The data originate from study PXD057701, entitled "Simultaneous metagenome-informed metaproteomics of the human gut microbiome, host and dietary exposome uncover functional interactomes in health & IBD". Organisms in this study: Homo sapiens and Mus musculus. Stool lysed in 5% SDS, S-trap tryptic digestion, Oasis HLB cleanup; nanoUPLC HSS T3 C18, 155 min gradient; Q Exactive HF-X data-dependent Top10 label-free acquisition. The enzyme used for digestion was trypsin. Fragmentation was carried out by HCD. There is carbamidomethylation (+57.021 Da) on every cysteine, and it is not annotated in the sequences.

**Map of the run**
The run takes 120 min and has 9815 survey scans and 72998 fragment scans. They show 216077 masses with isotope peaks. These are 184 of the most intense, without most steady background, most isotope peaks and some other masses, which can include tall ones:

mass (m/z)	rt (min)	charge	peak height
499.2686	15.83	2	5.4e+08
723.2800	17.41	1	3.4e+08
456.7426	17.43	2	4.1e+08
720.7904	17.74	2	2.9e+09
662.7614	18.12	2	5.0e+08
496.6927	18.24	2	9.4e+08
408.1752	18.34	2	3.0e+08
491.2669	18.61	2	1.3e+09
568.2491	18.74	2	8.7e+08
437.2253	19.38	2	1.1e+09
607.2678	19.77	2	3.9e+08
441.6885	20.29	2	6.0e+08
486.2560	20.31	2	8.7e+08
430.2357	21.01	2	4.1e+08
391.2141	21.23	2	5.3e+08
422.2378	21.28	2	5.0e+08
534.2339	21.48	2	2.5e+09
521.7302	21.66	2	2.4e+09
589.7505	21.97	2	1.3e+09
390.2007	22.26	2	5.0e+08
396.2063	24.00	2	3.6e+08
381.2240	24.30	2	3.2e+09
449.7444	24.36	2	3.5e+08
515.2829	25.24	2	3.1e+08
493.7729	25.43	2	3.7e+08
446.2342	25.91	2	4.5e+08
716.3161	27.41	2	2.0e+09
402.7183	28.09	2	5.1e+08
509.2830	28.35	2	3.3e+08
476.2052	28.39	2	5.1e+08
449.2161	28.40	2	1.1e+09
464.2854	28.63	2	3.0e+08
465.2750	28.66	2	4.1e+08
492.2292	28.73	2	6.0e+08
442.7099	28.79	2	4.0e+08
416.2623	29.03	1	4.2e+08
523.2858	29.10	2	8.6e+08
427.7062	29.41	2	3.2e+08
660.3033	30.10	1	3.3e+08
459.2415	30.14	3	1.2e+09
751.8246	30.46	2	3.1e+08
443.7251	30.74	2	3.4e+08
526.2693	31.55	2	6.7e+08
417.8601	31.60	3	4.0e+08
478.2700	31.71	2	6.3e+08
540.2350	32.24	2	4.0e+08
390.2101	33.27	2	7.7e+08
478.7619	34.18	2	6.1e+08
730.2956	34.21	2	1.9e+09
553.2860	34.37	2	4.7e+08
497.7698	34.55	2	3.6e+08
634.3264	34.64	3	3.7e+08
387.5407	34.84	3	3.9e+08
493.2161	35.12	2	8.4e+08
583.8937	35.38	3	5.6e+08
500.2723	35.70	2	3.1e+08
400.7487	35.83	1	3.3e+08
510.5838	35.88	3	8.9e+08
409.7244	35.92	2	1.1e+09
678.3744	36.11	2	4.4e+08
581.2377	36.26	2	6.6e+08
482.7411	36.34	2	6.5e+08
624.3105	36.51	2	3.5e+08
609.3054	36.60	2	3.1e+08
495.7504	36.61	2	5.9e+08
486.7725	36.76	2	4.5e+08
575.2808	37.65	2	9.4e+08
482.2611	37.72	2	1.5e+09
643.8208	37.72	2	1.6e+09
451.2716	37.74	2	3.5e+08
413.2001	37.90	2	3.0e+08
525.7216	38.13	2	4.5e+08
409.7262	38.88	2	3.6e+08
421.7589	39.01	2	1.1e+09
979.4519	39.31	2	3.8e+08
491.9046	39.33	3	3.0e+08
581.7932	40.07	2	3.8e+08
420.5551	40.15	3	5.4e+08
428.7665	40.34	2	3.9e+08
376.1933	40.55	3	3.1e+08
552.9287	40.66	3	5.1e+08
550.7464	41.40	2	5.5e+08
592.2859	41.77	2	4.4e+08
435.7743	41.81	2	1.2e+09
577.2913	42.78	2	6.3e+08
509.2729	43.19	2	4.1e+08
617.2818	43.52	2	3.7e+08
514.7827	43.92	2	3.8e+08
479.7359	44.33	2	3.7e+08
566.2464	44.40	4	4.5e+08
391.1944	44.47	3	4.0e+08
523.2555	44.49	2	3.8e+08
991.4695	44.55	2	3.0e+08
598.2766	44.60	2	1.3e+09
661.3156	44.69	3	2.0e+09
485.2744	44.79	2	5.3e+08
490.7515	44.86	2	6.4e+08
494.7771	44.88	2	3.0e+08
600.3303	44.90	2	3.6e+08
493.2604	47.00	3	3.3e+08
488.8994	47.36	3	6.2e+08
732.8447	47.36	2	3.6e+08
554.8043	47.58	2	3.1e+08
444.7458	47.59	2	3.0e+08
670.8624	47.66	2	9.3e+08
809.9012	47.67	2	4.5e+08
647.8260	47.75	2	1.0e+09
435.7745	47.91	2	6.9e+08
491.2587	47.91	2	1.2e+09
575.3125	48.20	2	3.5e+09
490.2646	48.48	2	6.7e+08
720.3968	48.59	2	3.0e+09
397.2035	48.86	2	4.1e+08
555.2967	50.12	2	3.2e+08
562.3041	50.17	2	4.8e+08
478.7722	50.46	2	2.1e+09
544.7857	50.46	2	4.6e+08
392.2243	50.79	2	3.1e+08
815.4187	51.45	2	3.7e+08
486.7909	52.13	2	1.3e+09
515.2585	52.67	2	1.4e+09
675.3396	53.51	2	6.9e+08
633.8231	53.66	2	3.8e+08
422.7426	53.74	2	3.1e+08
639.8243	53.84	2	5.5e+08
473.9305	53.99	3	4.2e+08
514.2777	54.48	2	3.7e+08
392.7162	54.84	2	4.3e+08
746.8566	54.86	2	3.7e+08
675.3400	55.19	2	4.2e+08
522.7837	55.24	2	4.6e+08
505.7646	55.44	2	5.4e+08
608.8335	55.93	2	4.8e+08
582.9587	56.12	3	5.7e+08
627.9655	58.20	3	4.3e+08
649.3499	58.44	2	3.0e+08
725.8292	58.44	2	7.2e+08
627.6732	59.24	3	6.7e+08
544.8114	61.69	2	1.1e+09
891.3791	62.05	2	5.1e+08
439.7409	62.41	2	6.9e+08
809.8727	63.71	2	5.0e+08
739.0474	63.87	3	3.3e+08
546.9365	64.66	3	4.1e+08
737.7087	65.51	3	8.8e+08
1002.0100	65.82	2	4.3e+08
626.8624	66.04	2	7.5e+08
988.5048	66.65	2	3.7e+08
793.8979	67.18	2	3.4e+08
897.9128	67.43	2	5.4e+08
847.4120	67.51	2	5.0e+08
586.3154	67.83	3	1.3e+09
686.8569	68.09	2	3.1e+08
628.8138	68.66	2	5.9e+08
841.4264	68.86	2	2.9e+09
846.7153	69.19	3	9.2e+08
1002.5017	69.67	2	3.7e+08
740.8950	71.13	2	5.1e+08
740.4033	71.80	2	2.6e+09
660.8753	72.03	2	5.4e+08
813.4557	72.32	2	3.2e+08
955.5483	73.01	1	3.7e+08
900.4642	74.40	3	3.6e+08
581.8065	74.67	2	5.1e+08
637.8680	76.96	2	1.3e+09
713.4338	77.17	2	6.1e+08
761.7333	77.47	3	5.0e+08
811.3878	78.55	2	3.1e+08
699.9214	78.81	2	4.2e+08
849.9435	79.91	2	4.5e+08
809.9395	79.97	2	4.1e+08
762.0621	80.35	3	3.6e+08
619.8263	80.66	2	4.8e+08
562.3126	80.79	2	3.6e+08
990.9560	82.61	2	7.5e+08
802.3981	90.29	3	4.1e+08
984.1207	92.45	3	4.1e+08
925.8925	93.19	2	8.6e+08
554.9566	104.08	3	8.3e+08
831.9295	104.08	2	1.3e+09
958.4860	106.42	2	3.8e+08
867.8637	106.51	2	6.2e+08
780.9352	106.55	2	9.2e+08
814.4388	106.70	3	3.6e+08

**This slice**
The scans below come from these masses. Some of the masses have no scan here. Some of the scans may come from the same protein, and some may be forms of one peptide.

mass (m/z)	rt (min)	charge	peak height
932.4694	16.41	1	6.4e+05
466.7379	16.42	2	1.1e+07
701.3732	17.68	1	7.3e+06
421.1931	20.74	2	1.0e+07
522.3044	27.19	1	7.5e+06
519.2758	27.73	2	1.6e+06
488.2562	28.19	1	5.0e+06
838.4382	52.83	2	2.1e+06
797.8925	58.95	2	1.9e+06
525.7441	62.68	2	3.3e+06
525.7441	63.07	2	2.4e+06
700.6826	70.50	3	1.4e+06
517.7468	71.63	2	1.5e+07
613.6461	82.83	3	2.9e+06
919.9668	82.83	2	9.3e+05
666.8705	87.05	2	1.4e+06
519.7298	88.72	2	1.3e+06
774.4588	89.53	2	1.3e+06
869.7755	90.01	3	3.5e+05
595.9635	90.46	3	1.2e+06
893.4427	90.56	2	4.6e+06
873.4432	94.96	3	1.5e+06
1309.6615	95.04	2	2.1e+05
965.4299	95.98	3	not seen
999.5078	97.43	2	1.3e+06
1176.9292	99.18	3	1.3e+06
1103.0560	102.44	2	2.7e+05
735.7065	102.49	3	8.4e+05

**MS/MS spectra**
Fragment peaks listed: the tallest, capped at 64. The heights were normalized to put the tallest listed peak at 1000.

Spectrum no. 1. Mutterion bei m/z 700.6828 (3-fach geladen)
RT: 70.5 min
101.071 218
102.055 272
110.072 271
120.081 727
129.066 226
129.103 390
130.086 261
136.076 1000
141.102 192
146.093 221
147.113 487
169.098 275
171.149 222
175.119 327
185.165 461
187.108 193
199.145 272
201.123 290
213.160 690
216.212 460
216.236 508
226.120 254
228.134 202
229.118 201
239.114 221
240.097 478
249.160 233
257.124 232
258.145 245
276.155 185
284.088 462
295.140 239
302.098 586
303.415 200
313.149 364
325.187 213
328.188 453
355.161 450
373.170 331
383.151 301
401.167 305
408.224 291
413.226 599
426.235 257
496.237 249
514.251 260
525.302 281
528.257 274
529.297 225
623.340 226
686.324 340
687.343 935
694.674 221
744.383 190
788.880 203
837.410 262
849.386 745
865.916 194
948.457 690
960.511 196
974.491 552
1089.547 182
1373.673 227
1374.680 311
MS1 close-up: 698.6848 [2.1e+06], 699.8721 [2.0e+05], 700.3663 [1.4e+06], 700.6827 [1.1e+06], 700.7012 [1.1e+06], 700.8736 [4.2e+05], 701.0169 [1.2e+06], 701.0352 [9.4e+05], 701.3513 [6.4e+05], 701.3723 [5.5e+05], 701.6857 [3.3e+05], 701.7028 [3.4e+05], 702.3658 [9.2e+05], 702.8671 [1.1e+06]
Best hit: QQLGPN[Deamidated]SGEVESHLSFLEK (0.95)
What each peak is:
101.071	a1
102.055	imm(E)
110.072	imm(H)
120.081	imm(F)
129.103	y1-H2O
130.086	y1-NH3
147.113	y1
239.114	b2-H2O
240.097	b2-NH3
257.124	b2
258.145	y2-H2O
276.155	y2
373.170	int. SGEV
623.340	y5
694.674	parent-H2O 3+
788.880	y14 2+
837.410	y15 2+
865.916	y16 2+
960.511	y8
1089.547	y9
1374.680	y12

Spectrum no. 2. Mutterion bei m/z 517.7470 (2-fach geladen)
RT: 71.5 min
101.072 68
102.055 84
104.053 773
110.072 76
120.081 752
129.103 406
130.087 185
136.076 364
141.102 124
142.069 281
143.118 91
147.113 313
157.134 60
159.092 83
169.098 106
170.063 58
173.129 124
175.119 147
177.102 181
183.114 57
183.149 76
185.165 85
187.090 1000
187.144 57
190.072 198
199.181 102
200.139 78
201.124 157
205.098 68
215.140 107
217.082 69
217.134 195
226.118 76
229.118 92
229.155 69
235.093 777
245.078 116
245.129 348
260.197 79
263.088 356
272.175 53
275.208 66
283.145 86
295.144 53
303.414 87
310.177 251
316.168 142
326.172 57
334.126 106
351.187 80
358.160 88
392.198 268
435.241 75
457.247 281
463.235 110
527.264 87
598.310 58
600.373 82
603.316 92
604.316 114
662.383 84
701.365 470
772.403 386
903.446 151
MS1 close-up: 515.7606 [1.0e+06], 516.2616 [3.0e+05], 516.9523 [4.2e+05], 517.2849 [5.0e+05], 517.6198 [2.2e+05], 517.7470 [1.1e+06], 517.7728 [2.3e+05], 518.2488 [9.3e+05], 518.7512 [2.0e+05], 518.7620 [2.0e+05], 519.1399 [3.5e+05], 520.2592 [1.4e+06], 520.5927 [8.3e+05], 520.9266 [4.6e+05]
Best hit: MMAPFFYK (0.99)
What each peak is:
104.053	imm(M)
120.081	imm(F)
129.103	y1-H2O
130.087	y1-NH3
136.076	imm(Y)
141.102	int. AP-CO
147.113	y1
169.098	int. AP
217.134	int. PF-CO
235.093	a2
245.078	b2-H2O
245.129	int. PF
263.088	b2
295.144	int. FF
310.177	y2
316.168	int. APF
334.126	b3
351.187	y5 2+
392.198	int. PFF
457.247	y3
463.235	int. APFF
604.316	y4
701.365	y5
772.403	y6
903.446	y7

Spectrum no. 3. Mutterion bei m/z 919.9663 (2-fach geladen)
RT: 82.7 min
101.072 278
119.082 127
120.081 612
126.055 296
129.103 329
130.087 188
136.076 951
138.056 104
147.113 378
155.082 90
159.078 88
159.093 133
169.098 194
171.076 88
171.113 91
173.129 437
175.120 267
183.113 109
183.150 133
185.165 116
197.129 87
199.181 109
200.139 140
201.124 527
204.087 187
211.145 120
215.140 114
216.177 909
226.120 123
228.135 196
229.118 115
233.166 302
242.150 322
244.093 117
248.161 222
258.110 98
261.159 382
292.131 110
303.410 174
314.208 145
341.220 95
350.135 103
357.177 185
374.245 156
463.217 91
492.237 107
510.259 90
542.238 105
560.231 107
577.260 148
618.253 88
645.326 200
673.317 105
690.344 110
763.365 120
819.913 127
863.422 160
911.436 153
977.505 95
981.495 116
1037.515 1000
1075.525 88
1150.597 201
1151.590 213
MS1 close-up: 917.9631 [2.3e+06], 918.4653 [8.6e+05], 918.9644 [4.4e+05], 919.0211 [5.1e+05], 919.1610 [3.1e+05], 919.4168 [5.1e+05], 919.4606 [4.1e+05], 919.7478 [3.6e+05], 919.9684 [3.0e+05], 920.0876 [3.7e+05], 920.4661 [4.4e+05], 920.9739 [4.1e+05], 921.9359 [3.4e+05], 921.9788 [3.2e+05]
Best hit: SILQDMGIKDVFDETK (0.90)
What each peak is:
101.072	imm(Q)
120.081	imm(F)
129.103	y1-H2O
130.087	y1-NH3
147.113	y1
173.129	a2
183.113	b2-H2O
201.124	b2
248.161	y2
314.208	b3
357.177	int. LQD
763.365	y13 2+
819.913	y14 2+
981.495	y8
1151.590	y10

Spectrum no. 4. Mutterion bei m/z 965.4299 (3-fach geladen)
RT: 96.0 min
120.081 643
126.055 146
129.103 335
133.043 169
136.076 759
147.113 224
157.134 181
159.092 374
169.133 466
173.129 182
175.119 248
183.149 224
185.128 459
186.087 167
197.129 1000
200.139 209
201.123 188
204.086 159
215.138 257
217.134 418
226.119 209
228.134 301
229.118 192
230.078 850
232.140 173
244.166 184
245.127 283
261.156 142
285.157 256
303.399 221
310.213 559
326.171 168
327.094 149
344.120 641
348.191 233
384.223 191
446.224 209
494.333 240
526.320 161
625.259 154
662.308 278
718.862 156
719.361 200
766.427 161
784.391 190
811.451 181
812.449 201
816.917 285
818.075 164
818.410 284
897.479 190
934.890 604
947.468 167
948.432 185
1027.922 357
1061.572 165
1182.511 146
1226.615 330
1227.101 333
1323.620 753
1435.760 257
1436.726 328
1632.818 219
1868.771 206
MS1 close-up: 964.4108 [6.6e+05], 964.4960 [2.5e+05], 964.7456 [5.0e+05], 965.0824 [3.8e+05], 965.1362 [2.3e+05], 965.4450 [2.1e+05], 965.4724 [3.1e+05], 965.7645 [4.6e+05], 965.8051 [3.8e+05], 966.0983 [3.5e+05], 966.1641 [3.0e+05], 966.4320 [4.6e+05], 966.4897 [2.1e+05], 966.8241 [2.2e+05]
Best hit: DNNLGGAVVWPLDMDDFSGSFCHQGR (0.90)
What each peak is:
120.081	imm(F)
133.043	imm(C(cam))
159.092	imm(W)
175.119	y1
186.087	int. GGA
228.134	int. LGG
230.078	b2
232.140	y2
285.157	int. NLG
326.171	int. PLD
327.094	b3-NH3
344.120	b3
625.259	b7-NH3
934.890	y16 2+
1027.922	y17 2+
1182.511	y10
1868.771	y16

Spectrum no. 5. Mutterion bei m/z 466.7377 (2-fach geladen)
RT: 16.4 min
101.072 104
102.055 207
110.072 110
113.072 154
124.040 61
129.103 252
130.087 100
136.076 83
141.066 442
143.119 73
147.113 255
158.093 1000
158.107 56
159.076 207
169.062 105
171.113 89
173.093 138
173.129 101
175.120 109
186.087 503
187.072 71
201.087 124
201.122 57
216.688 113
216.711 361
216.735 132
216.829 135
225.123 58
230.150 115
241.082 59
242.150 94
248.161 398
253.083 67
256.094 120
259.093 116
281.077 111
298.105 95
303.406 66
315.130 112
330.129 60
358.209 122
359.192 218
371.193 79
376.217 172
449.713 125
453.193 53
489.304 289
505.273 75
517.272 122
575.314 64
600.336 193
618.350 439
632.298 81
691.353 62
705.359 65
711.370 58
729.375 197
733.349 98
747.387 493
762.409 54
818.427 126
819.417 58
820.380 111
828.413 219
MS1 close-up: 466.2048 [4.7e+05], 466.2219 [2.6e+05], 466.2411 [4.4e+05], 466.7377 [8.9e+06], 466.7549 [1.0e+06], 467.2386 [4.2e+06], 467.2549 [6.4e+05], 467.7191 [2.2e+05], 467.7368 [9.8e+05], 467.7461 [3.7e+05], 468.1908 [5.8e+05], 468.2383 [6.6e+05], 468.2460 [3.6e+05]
Best hit: NAEELQTK (0.99)
What each peak is:
101.072	imm(Q)
102.055	imm(E)
129.103	y1-H2O
130.087	y1-NH3
147.113	y1
158.093	a2
169.062	b2-NH3
173.093	int. AE-CO
186.087	b2
201.087	int. AE
230.150	y2-H2O
241.082	int. EE-H2O
242.150	int. LQ
248.161	y2
259.093	int. EE
298.105	b3-NH3
315.130	b3
330.129	int. AEE
358.209	y3-H2O
359.192	y3-NH3
371.193	int. ELQ
376.217	y3
489.304	y4
600.336	y5-H2O
618.350	y5
729.375	y6-H2O
747.387	y6
818.427	y7

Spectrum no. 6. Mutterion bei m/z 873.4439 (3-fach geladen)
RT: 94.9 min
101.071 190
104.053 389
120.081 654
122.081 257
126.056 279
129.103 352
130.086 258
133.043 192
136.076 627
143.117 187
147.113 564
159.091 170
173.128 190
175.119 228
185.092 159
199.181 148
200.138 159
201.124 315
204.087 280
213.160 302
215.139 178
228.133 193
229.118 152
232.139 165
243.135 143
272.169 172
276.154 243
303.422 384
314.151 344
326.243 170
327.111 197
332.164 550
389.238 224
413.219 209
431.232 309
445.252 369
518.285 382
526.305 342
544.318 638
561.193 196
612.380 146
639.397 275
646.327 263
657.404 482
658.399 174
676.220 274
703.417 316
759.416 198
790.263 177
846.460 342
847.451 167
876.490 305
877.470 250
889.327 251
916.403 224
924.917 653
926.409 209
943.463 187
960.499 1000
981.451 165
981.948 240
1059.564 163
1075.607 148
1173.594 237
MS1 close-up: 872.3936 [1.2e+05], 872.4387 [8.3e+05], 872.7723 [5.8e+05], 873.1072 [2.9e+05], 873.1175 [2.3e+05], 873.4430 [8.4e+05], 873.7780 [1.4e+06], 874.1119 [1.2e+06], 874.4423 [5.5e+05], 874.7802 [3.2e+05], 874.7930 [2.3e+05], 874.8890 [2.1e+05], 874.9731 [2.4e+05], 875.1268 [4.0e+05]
Best hit: LSMLVLLPSCSEDNVNSLQELEK (0.99)
What each peak is:
101.071	imm(Q)
104.053	imm(M)
129.103	y1-H2O
130.086	y1-NH3
133.043	imm(C(cam))
147.113	y1
173.128	a2
185.092	int. PS
201.124	b2
213.160	int. LV
215.139	int. EL-CO
243.135	int. EL
276.154	y2
314.151	b3-H2O
326.243	int. LVL
332.164	b3
389.238	y3
431.232	int. SMLV
445.252	b4
518.285	y4
526.305	b5-H2O
544.318	b5
561.193	int. PSCSE
639.397	b6-H2O
657.404	b6
676.220	int. PSCSED
759.416	y6
846.460	y7
916.403	y16-NH3 2+
924.917	y16 2+
943.463	y8-NH3
960.499	y8
981.451	y17 2+
981.948	y17 2+ isotope
1059.564	y9
1173.594	y10

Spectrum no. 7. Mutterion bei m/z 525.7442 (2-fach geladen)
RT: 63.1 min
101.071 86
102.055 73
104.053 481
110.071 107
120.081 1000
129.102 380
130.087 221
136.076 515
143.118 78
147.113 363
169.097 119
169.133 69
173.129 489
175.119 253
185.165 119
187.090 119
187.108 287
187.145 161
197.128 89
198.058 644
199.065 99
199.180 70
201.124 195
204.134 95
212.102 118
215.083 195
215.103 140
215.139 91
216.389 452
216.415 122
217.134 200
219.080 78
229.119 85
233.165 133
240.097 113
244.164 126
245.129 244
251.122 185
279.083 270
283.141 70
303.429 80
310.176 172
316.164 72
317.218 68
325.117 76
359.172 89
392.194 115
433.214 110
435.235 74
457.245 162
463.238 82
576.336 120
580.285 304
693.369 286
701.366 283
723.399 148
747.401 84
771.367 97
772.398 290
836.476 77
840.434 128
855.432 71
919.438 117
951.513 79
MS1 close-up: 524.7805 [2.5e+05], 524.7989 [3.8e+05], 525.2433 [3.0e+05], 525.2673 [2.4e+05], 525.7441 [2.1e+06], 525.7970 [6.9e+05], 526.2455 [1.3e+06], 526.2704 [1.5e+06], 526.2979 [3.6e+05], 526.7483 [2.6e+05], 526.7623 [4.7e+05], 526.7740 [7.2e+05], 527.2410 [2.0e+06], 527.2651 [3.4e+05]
Against scan 2, the neutral mass is about 15.99 Da heavier. The peaks in common include that scan's y1, y2, y3, y5 and y6. Shifted by that mass: scan 2's b2 to 279.083, y7 to 919.438.
Best hit: MM[Oxidation]APFFYK (0.85) or M[Oxidation]MAPFFYK (0.15)
Too few site-determining ions to place the modification firmly.
What each peak is (best match):
104.053	imm(M)
120.081	imm(F)
129.102	y1-H2O
130.087	y1-NH3
136.076	imm(Y)
147.113	y1
215.083	b2-CH4SO
279.083	b2
310.176	y2
316.164	int. APF
392.194	int. PFF
457.245	y3
701.366	y5
772.398	y6
919.438	y7
Probably mixed in: NPFLFGSNR, charge 2, m/z 526.27; its peaks: y1 175.119, b2 212.102, b3 359.172, y4 433.214, y5 580.285, y6 693.369, y7 840.434

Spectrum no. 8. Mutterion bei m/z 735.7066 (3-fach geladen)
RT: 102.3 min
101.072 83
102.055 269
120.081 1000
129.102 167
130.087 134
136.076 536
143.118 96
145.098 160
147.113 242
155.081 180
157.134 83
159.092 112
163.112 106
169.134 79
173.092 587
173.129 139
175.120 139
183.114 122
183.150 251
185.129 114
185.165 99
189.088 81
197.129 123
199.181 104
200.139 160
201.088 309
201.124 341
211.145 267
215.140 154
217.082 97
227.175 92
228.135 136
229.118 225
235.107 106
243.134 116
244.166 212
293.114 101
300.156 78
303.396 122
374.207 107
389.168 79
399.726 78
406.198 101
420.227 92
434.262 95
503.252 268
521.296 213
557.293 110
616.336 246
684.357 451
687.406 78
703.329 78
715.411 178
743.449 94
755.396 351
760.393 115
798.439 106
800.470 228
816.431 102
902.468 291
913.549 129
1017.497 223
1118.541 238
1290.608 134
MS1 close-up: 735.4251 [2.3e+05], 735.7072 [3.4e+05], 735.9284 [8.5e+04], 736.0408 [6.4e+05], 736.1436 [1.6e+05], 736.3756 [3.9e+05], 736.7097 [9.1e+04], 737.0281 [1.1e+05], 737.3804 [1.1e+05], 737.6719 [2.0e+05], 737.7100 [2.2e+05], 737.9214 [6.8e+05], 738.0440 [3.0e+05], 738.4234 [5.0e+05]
Best hit: AEPLYELVTATDFAYSSTVK (0.99)
What each peak is:
102.055	imm(E)
120.081	imm(F)
129.102	y1-H2O
130.087	y1-NH3
136.076	imm(Y)
147.113	y1
173.092	a2
173.129	int. VT-CO
183.114	int. VT-H2O
183.150	int. PL-CO
189.088	int. ST
201.088	b2
201.124	int. VT
211.145	int. PL
215.140	int. EL-CO
217.082	int. TD
235.107	int. AY
243.134	int. EL
293.114	int. YE
374.207	int. PLY
389.168	int. TATD
406.198	int. LYE
434.262	y4
503.252	int. EPLY
521.296	y5
616.336	int. PLYEL
684.357	y6
703.329	b6
755.396	y7
902.468	y8
1017.497	y9
1118.541	y10

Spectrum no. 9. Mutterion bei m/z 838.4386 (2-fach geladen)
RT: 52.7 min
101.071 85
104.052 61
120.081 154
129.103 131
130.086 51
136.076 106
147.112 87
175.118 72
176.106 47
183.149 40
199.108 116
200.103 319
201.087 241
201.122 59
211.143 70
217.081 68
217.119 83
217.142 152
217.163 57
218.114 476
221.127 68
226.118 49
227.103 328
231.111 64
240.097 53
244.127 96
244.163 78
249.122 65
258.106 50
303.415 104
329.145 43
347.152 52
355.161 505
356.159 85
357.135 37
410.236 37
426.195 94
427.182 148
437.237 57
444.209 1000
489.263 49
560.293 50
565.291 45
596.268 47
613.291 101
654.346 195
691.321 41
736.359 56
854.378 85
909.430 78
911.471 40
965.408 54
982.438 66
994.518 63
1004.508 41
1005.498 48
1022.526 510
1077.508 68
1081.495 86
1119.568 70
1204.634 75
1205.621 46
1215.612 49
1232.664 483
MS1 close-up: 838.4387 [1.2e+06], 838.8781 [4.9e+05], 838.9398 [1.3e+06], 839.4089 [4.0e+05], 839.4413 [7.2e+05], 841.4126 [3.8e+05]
Best hit: KGSPDQPQALPLPEQA (0.90)
What each peak is:
101.071	imm(Q)
183.149	int. LP-CO
199.108	int. PE-CO
200.103	y2-H2O
201.087	y2-NH3
211.143	int. LP
218.114	y2
226.118	int. QP
227.103	int. PE
240.097	int. EQ-H2O
258.106	int. EQ
329.145	y3-H2O
347.152	y3
355.161	int. PEQ
426.195	y4-H2O
427.182	y4-NH3
437.237	int. PLPE
444.209	y4
560.293	b11 2+
596.268	b6-NH3
613.291	b6
654.346	y6
1004.508	b10-H2O
1005.498	b10-NH3
1022.526	b10
1119.568	b11
1232.664	b12

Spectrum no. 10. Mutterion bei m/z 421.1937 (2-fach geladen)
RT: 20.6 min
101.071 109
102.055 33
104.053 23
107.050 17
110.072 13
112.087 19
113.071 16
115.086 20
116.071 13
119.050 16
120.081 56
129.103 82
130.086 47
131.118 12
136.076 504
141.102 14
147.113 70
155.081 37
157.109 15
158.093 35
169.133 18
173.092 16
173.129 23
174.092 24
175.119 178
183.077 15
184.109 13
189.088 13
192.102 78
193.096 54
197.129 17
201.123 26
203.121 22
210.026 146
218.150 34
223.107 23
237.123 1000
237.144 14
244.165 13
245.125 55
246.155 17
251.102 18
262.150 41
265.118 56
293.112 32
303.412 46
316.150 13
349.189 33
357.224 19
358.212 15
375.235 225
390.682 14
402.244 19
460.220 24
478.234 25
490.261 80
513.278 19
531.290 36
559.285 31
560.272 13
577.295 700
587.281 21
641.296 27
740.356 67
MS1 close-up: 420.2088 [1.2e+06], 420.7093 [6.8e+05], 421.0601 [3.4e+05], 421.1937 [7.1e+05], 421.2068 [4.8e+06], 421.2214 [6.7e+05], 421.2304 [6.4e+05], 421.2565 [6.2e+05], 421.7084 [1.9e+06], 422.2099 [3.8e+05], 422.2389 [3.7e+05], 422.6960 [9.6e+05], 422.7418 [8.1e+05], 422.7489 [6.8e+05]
Best hit: unknown

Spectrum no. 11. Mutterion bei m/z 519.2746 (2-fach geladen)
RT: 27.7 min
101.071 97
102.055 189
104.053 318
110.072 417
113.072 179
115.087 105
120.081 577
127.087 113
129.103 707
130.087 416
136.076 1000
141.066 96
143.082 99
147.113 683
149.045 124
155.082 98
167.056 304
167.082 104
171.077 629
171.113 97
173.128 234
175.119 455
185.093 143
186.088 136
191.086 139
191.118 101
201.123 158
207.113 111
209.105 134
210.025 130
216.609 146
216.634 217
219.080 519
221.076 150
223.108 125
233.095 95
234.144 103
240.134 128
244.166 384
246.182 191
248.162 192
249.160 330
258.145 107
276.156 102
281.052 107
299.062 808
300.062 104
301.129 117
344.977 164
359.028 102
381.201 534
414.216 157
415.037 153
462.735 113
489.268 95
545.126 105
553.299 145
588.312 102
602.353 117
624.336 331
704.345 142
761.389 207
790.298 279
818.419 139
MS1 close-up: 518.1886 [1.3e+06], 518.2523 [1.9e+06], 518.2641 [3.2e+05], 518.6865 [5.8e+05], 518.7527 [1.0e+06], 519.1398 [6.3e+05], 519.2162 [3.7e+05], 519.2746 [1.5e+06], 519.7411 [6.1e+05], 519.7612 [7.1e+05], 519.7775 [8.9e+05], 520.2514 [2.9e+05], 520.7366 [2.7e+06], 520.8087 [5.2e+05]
Best hit: LYHAFSATK (0.99)
What each peak is:
110.072	imm(H)
120.081	imm(F)
129.103	y1-H2O
130.087	y1-NH3
136.076	imm(Y)
147.113	y1
248.162	y2
249.160	a2
381.201	y7 2+
414.216	b3
462.735	y8 2+
553.299	y5
624.336	y6
761.389	y7

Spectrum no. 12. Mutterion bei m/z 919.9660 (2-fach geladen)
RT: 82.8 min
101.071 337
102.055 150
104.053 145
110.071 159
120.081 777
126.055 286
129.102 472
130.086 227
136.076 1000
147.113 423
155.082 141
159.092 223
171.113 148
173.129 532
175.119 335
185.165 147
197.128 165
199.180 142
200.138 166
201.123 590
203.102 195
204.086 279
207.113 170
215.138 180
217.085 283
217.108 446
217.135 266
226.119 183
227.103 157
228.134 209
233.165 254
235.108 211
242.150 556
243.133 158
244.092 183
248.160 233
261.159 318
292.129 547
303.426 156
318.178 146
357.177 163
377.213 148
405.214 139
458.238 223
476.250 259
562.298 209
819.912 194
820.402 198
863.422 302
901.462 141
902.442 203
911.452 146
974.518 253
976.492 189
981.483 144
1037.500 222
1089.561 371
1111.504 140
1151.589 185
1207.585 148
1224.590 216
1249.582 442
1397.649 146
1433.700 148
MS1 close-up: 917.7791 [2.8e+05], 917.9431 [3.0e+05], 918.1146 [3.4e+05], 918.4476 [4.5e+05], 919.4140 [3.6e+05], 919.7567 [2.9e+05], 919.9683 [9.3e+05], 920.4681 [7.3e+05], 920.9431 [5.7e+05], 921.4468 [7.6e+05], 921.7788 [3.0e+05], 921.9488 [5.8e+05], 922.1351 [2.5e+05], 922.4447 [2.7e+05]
The same precursor as scan 3 and at about the same time. Recurring here: scan 3's b2, y1, y2, y8, y10 and y14 2+.
Best hit: SILQDMGIKDVFDETK (0.90)
What each peak is:
101.071	imm(Q)
102.055	imm(E)
104.053	imm(M)
120.081	imm(F)
129.102	y1-H2O
130.086	y1-NH3
147.113	y1
173.129	a2
201.123	b2
248.160	y2
357.177	int. LQD
819.912	y14 2+
911.452	parent-NH3 2+
981.483	y8
1151.589	y10
1397.649	y12

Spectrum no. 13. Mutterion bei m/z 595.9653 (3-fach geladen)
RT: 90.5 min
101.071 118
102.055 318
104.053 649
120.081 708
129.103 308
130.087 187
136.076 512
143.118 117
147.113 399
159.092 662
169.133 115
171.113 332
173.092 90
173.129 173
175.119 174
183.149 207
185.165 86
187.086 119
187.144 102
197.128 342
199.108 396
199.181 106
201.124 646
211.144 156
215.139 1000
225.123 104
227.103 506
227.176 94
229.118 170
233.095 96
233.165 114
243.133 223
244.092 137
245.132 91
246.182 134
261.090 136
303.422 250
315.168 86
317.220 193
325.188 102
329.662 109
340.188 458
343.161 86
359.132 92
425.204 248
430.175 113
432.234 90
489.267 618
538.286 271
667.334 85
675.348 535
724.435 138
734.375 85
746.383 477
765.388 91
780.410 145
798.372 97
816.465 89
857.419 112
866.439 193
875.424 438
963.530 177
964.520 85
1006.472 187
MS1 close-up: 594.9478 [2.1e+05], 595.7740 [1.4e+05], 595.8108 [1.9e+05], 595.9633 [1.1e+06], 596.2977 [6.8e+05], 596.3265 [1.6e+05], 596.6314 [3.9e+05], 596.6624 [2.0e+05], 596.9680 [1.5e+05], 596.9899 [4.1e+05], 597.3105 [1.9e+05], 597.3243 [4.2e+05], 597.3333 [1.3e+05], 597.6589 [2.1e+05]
Best hit: ELPTPELMEAWGDAVK (0.99)
What each peak is:
102.055	a1
104.053	imm(M)
129.103	y1-H2O
130.087	y1-NH3
143.118	int. AV-CO
147.113	y1
159.092	imm(W)
171.113	int. AV
183.149	int. LP-CO
199.108	int. PT
211.144	int. LP
215.139	a2
225.123	b2-H2O
227.103	int. PE
233.095	int. ME-CO
243.133	b2
244.092	int. GDA
245.132	int. LM
246.182	y2
261.090	int. ME
317.220	y3
329.662	y6-NH3 2+
340.188	b3
343.161	int. GDAV
425.204	int. PTPE
430.175	int. AWGD
489.267	y5
538.286	b5
667.334	b6
675.348	y6
746.383	y7
780.410	b7
857.419	y8-H2O
875.424	y8
1006.472	y9

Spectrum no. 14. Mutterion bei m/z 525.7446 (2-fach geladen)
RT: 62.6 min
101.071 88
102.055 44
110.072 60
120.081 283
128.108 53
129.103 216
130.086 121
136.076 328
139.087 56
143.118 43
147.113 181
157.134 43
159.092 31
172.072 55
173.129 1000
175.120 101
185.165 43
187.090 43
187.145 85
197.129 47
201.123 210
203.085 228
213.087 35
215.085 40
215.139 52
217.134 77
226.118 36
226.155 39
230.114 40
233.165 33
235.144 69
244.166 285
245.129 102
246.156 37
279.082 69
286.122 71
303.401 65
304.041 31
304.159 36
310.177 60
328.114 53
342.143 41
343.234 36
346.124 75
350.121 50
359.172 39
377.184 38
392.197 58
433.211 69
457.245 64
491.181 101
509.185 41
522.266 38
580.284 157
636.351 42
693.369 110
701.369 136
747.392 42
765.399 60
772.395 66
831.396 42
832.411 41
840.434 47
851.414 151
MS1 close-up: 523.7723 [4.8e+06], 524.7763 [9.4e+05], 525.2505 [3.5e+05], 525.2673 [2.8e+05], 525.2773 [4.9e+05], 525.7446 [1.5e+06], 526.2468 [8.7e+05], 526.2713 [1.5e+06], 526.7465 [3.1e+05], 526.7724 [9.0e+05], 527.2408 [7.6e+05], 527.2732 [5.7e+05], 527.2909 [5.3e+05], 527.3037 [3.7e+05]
Same precursor as scan 7. A modification may sit on another residue here, which would move the fragments between the two sites. The peaks in common include scan 7's b2, y1, y2, y3, y5 and y6.
Best hit: M[Oxidation]MAPFFYK (0.50) or MM[Oxidation]APFFYK (0.45)
Too few site-determining ions to place the modification firmly.
What each peak is (best match):
120.081	imm(F)
129.103	y1-H2O
130.086	y1-NH3
136.076	imm(Y)
147.113	y1
215.085	b2-CH4SO
279.082	b2
286.122	b3-CH4SO
310.177	y2
350.121	b3
392.197	int. PFF
457.245	y3
701.369	y5
772.395	y6

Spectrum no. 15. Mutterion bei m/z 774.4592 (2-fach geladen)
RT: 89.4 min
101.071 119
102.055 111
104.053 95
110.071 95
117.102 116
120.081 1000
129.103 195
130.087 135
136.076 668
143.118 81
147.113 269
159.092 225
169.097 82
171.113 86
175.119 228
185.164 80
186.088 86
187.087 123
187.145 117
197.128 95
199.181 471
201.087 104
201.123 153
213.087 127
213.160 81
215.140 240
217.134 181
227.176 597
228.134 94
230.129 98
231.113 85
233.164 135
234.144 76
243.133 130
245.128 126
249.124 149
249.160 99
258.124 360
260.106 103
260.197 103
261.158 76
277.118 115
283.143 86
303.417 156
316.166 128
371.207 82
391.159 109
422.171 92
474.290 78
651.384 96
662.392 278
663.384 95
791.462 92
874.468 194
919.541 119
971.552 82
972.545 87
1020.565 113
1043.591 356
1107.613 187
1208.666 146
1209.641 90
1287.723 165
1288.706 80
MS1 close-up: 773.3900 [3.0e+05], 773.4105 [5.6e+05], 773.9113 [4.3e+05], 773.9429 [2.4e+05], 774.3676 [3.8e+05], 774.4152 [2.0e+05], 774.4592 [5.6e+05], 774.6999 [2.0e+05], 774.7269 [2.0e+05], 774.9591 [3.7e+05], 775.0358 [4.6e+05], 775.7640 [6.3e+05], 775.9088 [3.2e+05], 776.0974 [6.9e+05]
Best hit: LLLTSTGAGFIDVIK (0.99)
What each peak is:
120.081	imm(F)
129.103	y1-H2O
130.087	y1-NH3
147.113	y1
186.088	int. GAG
199.181	a2
227.176	b2
260.197	y2
474.290	y4
791.462	y7
919.541	y9
1020.565	y10
1107.613	y11
1208.666	y12
1288.706	b13

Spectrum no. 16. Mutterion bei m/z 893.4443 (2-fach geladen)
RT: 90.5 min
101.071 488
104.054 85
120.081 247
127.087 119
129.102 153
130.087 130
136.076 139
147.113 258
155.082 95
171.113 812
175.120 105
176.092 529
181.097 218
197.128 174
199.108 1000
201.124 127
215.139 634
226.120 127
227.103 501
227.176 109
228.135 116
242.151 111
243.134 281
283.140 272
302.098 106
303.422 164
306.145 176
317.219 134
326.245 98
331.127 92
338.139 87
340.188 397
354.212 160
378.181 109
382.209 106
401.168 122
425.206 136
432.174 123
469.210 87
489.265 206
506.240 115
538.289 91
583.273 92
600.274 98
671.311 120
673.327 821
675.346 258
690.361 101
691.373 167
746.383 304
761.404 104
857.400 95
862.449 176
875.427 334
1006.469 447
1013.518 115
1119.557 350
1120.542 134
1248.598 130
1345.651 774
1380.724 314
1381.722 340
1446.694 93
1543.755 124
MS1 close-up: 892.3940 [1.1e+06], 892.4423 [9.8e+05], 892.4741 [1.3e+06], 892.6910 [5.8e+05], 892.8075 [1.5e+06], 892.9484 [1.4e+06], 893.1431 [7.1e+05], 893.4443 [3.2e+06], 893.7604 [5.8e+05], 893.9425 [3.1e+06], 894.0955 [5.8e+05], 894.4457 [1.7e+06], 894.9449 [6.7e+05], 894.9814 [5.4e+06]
The same neutral mass as scan 13, at another charge and at about the same time. Shared peaks include that scan's b5, y1, y3, y5, y6, y7, y8 and y9.
Best hit: ELPTPELMEAWGDAVK (0.99)
What each peak is:
104.054	imm(M)
129.102	y1-H2O
130.087	y1-NH3
147.113	y1
171.113	int. AV
181.097	int. PT-H2O
199.108	int. PT
215.139	a2
227.103	int. PE
243.134	b2
317.219	y3
340.188	b3
425.206	int. PTPE
489.265	y5
538.289	b5
600.274	int. PELME
671.311	int. PELMEA
673.327	y12 2+
675.346	y6
746.383	y7
875.427	y8
1006.469	y9
1119.557	y10
1248.598	y11
1345.651	y12
1446.694	y13
1543.755	y14

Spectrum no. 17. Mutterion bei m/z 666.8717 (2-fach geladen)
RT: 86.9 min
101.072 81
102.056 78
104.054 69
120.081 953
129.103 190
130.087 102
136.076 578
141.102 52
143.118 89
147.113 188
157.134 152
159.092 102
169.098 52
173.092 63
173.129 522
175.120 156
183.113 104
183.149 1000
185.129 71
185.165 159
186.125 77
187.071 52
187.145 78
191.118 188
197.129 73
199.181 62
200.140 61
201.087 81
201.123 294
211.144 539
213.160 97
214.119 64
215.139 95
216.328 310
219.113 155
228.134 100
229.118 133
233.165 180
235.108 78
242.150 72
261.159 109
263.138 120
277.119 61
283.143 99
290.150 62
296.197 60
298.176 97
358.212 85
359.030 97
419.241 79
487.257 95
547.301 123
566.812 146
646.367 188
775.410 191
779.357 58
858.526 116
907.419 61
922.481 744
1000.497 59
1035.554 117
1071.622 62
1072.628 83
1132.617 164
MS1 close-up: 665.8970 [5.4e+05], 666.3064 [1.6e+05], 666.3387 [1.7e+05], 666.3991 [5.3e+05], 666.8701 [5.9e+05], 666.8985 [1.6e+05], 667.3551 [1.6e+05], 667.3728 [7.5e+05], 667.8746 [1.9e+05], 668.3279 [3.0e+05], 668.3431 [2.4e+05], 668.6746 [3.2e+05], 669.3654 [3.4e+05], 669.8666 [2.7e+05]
Best hit: SLPIFEVQRPF (0.99)
What each peak is:
101.072	imm(Q)
102.056	imm(E)
120.081	imm(F)
173.129	a2
183.113	b2-H2O
201.123	b2
263.138	y2
298.176	b3
358.212	int. PIF
419.241	y3
487.257	int. PIFE
547.301	y4
566.812	y9 2+
646.367	y5
775.410	y6
922.481	y7
1035.554	y8
1132.617	y9

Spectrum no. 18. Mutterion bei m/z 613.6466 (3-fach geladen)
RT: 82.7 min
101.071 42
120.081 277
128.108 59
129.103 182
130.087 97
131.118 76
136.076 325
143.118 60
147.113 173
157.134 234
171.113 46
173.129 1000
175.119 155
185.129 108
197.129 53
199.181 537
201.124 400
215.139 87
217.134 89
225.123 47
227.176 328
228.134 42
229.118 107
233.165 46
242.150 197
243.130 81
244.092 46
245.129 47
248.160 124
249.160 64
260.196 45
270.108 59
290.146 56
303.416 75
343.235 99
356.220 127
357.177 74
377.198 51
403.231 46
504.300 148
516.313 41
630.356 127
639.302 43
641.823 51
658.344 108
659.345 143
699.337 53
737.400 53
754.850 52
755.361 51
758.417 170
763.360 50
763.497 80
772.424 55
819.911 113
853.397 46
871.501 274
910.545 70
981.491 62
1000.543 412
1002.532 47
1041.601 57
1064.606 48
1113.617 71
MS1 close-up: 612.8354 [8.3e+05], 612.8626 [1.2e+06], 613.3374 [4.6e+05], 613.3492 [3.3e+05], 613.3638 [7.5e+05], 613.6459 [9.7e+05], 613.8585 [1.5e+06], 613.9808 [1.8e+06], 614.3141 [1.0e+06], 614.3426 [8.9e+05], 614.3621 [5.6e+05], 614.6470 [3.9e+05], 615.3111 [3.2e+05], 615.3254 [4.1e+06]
Same neutral mass as scan 3, at another charge and at about the same time. Recurring here: that scan's b2, y1, y2, y8, y13 2+ and y14 2+.
Best hit: SILQDMGIKDVFDETK (0.99)
What each peak is:
101.071	imm(Q)
120.081	imm(F)
129.103	y1-H2O
130.087	y1-NH3
147.113	y1
173.129	a2
201.124	b2
248.160	y2
357.177	int. LQD
639.302	y5
641.823	y11 2+
699.337	y12 2+
754.850	y13-NH3 2+
763.360	y13 2+
819.911	y14 2+
853.397	y7
981.491	y8

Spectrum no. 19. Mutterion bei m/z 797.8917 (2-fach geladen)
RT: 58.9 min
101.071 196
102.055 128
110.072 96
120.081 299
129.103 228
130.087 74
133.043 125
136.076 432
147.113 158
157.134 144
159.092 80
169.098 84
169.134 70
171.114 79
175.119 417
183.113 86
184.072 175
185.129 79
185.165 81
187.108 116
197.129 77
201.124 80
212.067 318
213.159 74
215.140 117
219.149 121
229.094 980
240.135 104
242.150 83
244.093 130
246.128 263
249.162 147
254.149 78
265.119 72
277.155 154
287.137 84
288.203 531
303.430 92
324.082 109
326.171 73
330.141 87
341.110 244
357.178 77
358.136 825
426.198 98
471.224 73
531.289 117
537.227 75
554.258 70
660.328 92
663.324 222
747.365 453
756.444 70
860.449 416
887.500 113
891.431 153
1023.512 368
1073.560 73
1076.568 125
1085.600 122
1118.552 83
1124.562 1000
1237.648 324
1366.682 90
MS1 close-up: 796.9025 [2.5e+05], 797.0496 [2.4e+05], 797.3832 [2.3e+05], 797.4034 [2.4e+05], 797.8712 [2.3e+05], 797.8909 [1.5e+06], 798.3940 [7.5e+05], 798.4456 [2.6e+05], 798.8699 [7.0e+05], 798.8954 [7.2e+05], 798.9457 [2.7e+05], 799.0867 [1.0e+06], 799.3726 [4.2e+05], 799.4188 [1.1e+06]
Best hit: NNEITYLSEQDLR (0.99)
What each peak is:
101.071	imm(Q)
102.055	imm(E)
136.076	imm(Y)
175.119	y1
183.113	int. LS-H2O
197.129	int. IT-H2O
201.124	int. LS
212.067	b2-NH3
215.140	int. IT
229.094	b2
244.093	int. NE
249.162	int. YL-CO
265.119	int. TY
277.155	int. YL
288.203	y2
330.141	a3
341.110	b3-NH3
357.178	int. NEI
358.136	b3
471.224	b4
531.289	y4
554.258	b5-H2O
660.328	y5
747.365	y6
860.449	y7
1023.512	y8
1124.562	y9
1237.648	y10
1366.682	y11

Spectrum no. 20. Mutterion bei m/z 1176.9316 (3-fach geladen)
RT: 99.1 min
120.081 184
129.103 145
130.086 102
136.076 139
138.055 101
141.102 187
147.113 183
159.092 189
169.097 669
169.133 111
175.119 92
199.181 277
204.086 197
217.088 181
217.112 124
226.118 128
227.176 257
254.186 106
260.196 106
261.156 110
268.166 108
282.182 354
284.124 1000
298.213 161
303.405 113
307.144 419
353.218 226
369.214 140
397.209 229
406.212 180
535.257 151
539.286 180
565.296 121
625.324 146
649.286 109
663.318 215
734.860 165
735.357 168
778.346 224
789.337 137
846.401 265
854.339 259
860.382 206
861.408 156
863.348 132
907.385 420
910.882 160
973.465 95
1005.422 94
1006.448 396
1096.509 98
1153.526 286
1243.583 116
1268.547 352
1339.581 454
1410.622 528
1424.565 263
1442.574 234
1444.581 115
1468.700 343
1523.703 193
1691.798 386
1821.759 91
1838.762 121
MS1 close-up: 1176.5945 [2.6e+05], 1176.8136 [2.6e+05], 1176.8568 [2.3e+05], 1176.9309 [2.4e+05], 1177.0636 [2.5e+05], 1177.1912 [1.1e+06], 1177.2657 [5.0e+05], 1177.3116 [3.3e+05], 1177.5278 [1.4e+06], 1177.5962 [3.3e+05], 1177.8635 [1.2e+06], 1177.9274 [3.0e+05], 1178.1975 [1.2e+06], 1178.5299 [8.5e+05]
Best hit: LLAWSSSENLSEKPVAISFPQFNLEDSYDLK selected as M+1 (0.90)
What each peak is:
120.081	imm(F)
129.103	y1-H2O
130.086	y1-NH3
136.076	imm(Y)
147.113	y1
159.092	imm(W)
199.181	a2
227.176	b2
260.196	y2
298.213	b3
625.324	y5
734.860	y12 2+
735.357	y12 2+ isotope
1096.509	y9
1243.583	y10
1468.700	y12

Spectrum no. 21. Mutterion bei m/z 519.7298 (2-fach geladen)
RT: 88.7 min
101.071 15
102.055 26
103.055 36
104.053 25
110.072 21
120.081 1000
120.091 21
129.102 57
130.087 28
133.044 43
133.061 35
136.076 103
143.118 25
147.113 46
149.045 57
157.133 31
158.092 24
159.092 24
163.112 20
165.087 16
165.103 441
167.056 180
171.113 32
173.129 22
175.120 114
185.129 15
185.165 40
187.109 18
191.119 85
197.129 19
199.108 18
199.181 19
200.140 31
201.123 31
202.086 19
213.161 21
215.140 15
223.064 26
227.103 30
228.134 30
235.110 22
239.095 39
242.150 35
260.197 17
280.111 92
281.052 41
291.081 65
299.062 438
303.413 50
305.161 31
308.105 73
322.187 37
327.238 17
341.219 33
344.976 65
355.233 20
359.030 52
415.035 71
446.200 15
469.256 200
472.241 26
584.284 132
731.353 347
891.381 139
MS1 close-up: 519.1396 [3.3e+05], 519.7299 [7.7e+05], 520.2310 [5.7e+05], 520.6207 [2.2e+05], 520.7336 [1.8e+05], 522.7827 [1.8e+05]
Best hit: FCFDFFR (0.99)
What each peak is:
120.081	imm(F)
133.044	imm(C(cam))
158.092	y1-NH3
175.120	y1
280.111	a2
305.161	y2-NH3
308.105	b2
322.187	y2
446.200	y6 2+
469.256	y3
584.284	y4
731.353	y5
891.381	y6

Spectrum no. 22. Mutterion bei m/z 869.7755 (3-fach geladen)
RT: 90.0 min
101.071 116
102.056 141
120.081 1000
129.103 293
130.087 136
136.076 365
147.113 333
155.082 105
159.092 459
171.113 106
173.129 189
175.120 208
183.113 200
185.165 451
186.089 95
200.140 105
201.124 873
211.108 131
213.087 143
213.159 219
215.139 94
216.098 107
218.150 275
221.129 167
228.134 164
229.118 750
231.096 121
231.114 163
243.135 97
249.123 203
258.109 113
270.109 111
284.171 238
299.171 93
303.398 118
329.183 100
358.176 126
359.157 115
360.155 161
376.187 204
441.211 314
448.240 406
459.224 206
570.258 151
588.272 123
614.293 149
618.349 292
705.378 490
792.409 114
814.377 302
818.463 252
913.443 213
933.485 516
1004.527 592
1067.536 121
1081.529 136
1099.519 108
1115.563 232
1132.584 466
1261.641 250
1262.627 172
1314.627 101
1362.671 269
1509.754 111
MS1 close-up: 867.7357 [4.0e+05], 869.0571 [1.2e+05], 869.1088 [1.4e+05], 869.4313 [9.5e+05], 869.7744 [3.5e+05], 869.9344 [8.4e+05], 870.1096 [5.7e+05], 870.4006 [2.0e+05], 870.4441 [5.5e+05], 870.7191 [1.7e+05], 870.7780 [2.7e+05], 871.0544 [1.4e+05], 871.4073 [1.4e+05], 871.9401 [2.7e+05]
Best hit: VLGPDSAANLELINTWVAENTN[Deamidated]HK (0.55) or VLGPDSAANLELINTWVAEN[Deamidated]TNHK (0.30)
Too few site-determining ions to place the modification firmly.
What each peak is (best match):
102.056	imm(E)
129.103	y1-H2O
130.087	y1-NH3
147.113	y1
159.092	imm(W)
185.165	a2
213.159	b2
284.171	y2
614.293	y5
814.377	y7
913.443	y8
1067.536	b11
1099.519	y9
1314.627	y11

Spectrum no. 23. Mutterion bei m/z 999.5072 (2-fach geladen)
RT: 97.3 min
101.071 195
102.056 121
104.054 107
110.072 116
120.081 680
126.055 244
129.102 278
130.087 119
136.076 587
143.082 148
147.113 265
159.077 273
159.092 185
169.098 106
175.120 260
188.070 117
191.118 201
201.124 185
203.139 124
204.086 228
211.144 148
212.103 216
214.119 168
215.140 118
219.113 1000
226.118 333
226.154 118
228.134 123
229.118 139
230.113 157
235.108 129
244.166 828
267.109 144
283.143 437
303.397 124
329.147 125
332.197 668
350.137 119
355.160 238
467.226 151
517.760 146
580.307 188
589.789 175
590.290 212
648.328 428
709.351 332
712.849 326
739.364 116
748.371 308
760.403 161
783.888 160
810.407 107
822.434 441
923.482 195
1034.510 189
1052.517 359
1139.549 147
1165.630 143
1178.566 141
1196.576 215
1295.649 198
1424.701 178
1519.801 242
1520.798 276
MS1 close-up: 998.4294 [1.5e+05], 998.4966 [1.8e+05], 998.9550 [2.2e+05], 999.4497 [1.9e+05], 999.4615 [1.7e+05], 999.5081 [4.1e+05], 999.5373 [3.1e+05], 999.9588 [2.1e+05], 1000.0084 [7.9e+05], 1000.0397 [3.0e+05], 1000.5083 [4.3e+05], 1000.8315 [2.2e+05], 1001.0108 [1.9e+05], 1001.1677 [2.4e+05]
Best hit: HETVLELTESGVEAAAASAI (0.99)
What each peak is:
102.056	imm(E)
110.072	imm(H)
203.139	y2
212.103	int. AAS-H2O
214.119	int. AAA
230.113	int. AAS
267.109	b2
467.226	b4
580.307	b5
589.789	b11-H2O 2+
590.290	b11-H2O 2+ isotope
648.328	b12 2+
709.351	b6
712.849	b13 2+
739.364	b14-H2O 2+
748.371	b14 2+
783.888	b15 2+
810.407	b16-H2O 2+
822.434	b7
923.482	b8
1034.510	b9-H2O
1052.517	b9
1139.549	b10
1178.566	b11-H2O
1196.576	b11
1295.649	b12
1424.701	b13

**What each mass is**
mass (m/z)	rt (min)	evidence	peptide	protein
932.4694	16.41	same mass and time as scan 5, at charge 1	NAEELQTK	Apoa4
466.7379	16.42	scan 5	NAEELQTK	Apoa4
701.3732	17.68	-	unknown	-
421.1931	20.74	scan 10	unknown	-
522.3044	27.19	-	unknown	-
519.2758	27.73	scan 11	LYHAFSATK	Serping1
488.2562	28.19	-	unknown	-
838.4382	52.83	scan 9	KGSPDQPQALPLPEQA	Apoa4
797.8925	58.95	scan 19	NNEITYLSEQDLR	Chil4
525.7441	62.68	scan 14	M[Oxidation]MAPFFYK (site uncertain)	Serping1
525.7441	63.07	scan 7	MM[Oxidation]APFFYK (site uncertain)	Serping1
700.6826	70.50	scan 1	QQLGPN[Deamidated]SGEVESHLSFLEK	Apoa4
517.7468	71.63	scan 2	MMAPFFYK	Serping1
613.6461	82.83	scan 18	SILQDMGIKDVFDETK	Serpinb12
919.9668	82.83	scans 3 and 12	SILQDMGIKDVFDETK	Serpinb12
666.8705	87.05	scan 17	SLPIFEVQRPF	Serping1
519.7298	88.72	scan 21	FCFDFFR	Serpinb12
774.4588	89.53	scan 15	LLLTSTGAGFIDVIK	Chil4
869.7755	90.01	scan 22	VLGPDSAANLELINTWVAENTN[Deamidated]HK (site uncertain)	Serping1
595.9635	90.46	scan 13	ELPTPELMEAWGDAVK	C8b
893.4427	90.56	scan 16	ELPTPELMEAWGDAVK	C8b
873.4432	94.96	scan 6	LSMLVLLPSCSEDNVNSLQELEK	Serpinb12
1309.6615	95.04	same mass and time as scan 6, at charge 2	LSMLVLLPSCSEDNVNSLQELEK	Serpinb12
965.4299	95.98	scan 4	DNNLGGAVVWPLDMDDFSGSFCHQGR	Chil4
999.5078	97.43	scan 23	HETVLELTESGVEAAAASAI	Serping1
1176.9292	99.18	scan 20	LLAWSSSENLSEKPVAISFPQFNLEDSYDLK selected as M+1	Serpinb12
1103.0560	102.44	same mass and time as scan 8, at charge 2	AEPLYELVTATDFAYSSTVK	C8b
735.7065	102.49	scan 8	AEPLYELVTATDFAYSSTVK	C8b

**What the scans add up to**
- Scans 1, 5 and 9: 3 peptides of Apolipoprotein A-IV (Apoa4, P06728, Mus musculus). These scans cover residues 248-255, 327-345 and 361-376 of its 395 residues.
- Scans 2, 7, 11, 14, 17, 22 and 23: 5 peptides of Plasma protease C1 inhibitor (Serping1, P97290, Mus musculus). These scans cover residues 158-166, 255-278, 313-320, 447-466 and 471-481 of its 504 residues.
- Scans 3, 6, 12, 18, 20 and 21: 4 peptides of Serpin B12 (Serpinb12, Q9D7P9, Mus musculus). These scans cover residues 11-17, 270-292 and 299-345 of its 423 residues.
- Scans 4, 15 and 19: 3 peptides of Chitinase-like protein 4 (Chil4, Q91Z98, Mus musculus). These scans cover residues 63-75, 178-192 and 351-376 of its 402 residues.
- Scans 8, 13 and 16: 2 peptides of Complement component C8 beta chain (C8b, Q8BH35, Mus musculus). These scans cover residues 441-456 and 466-485 of its 589 residues.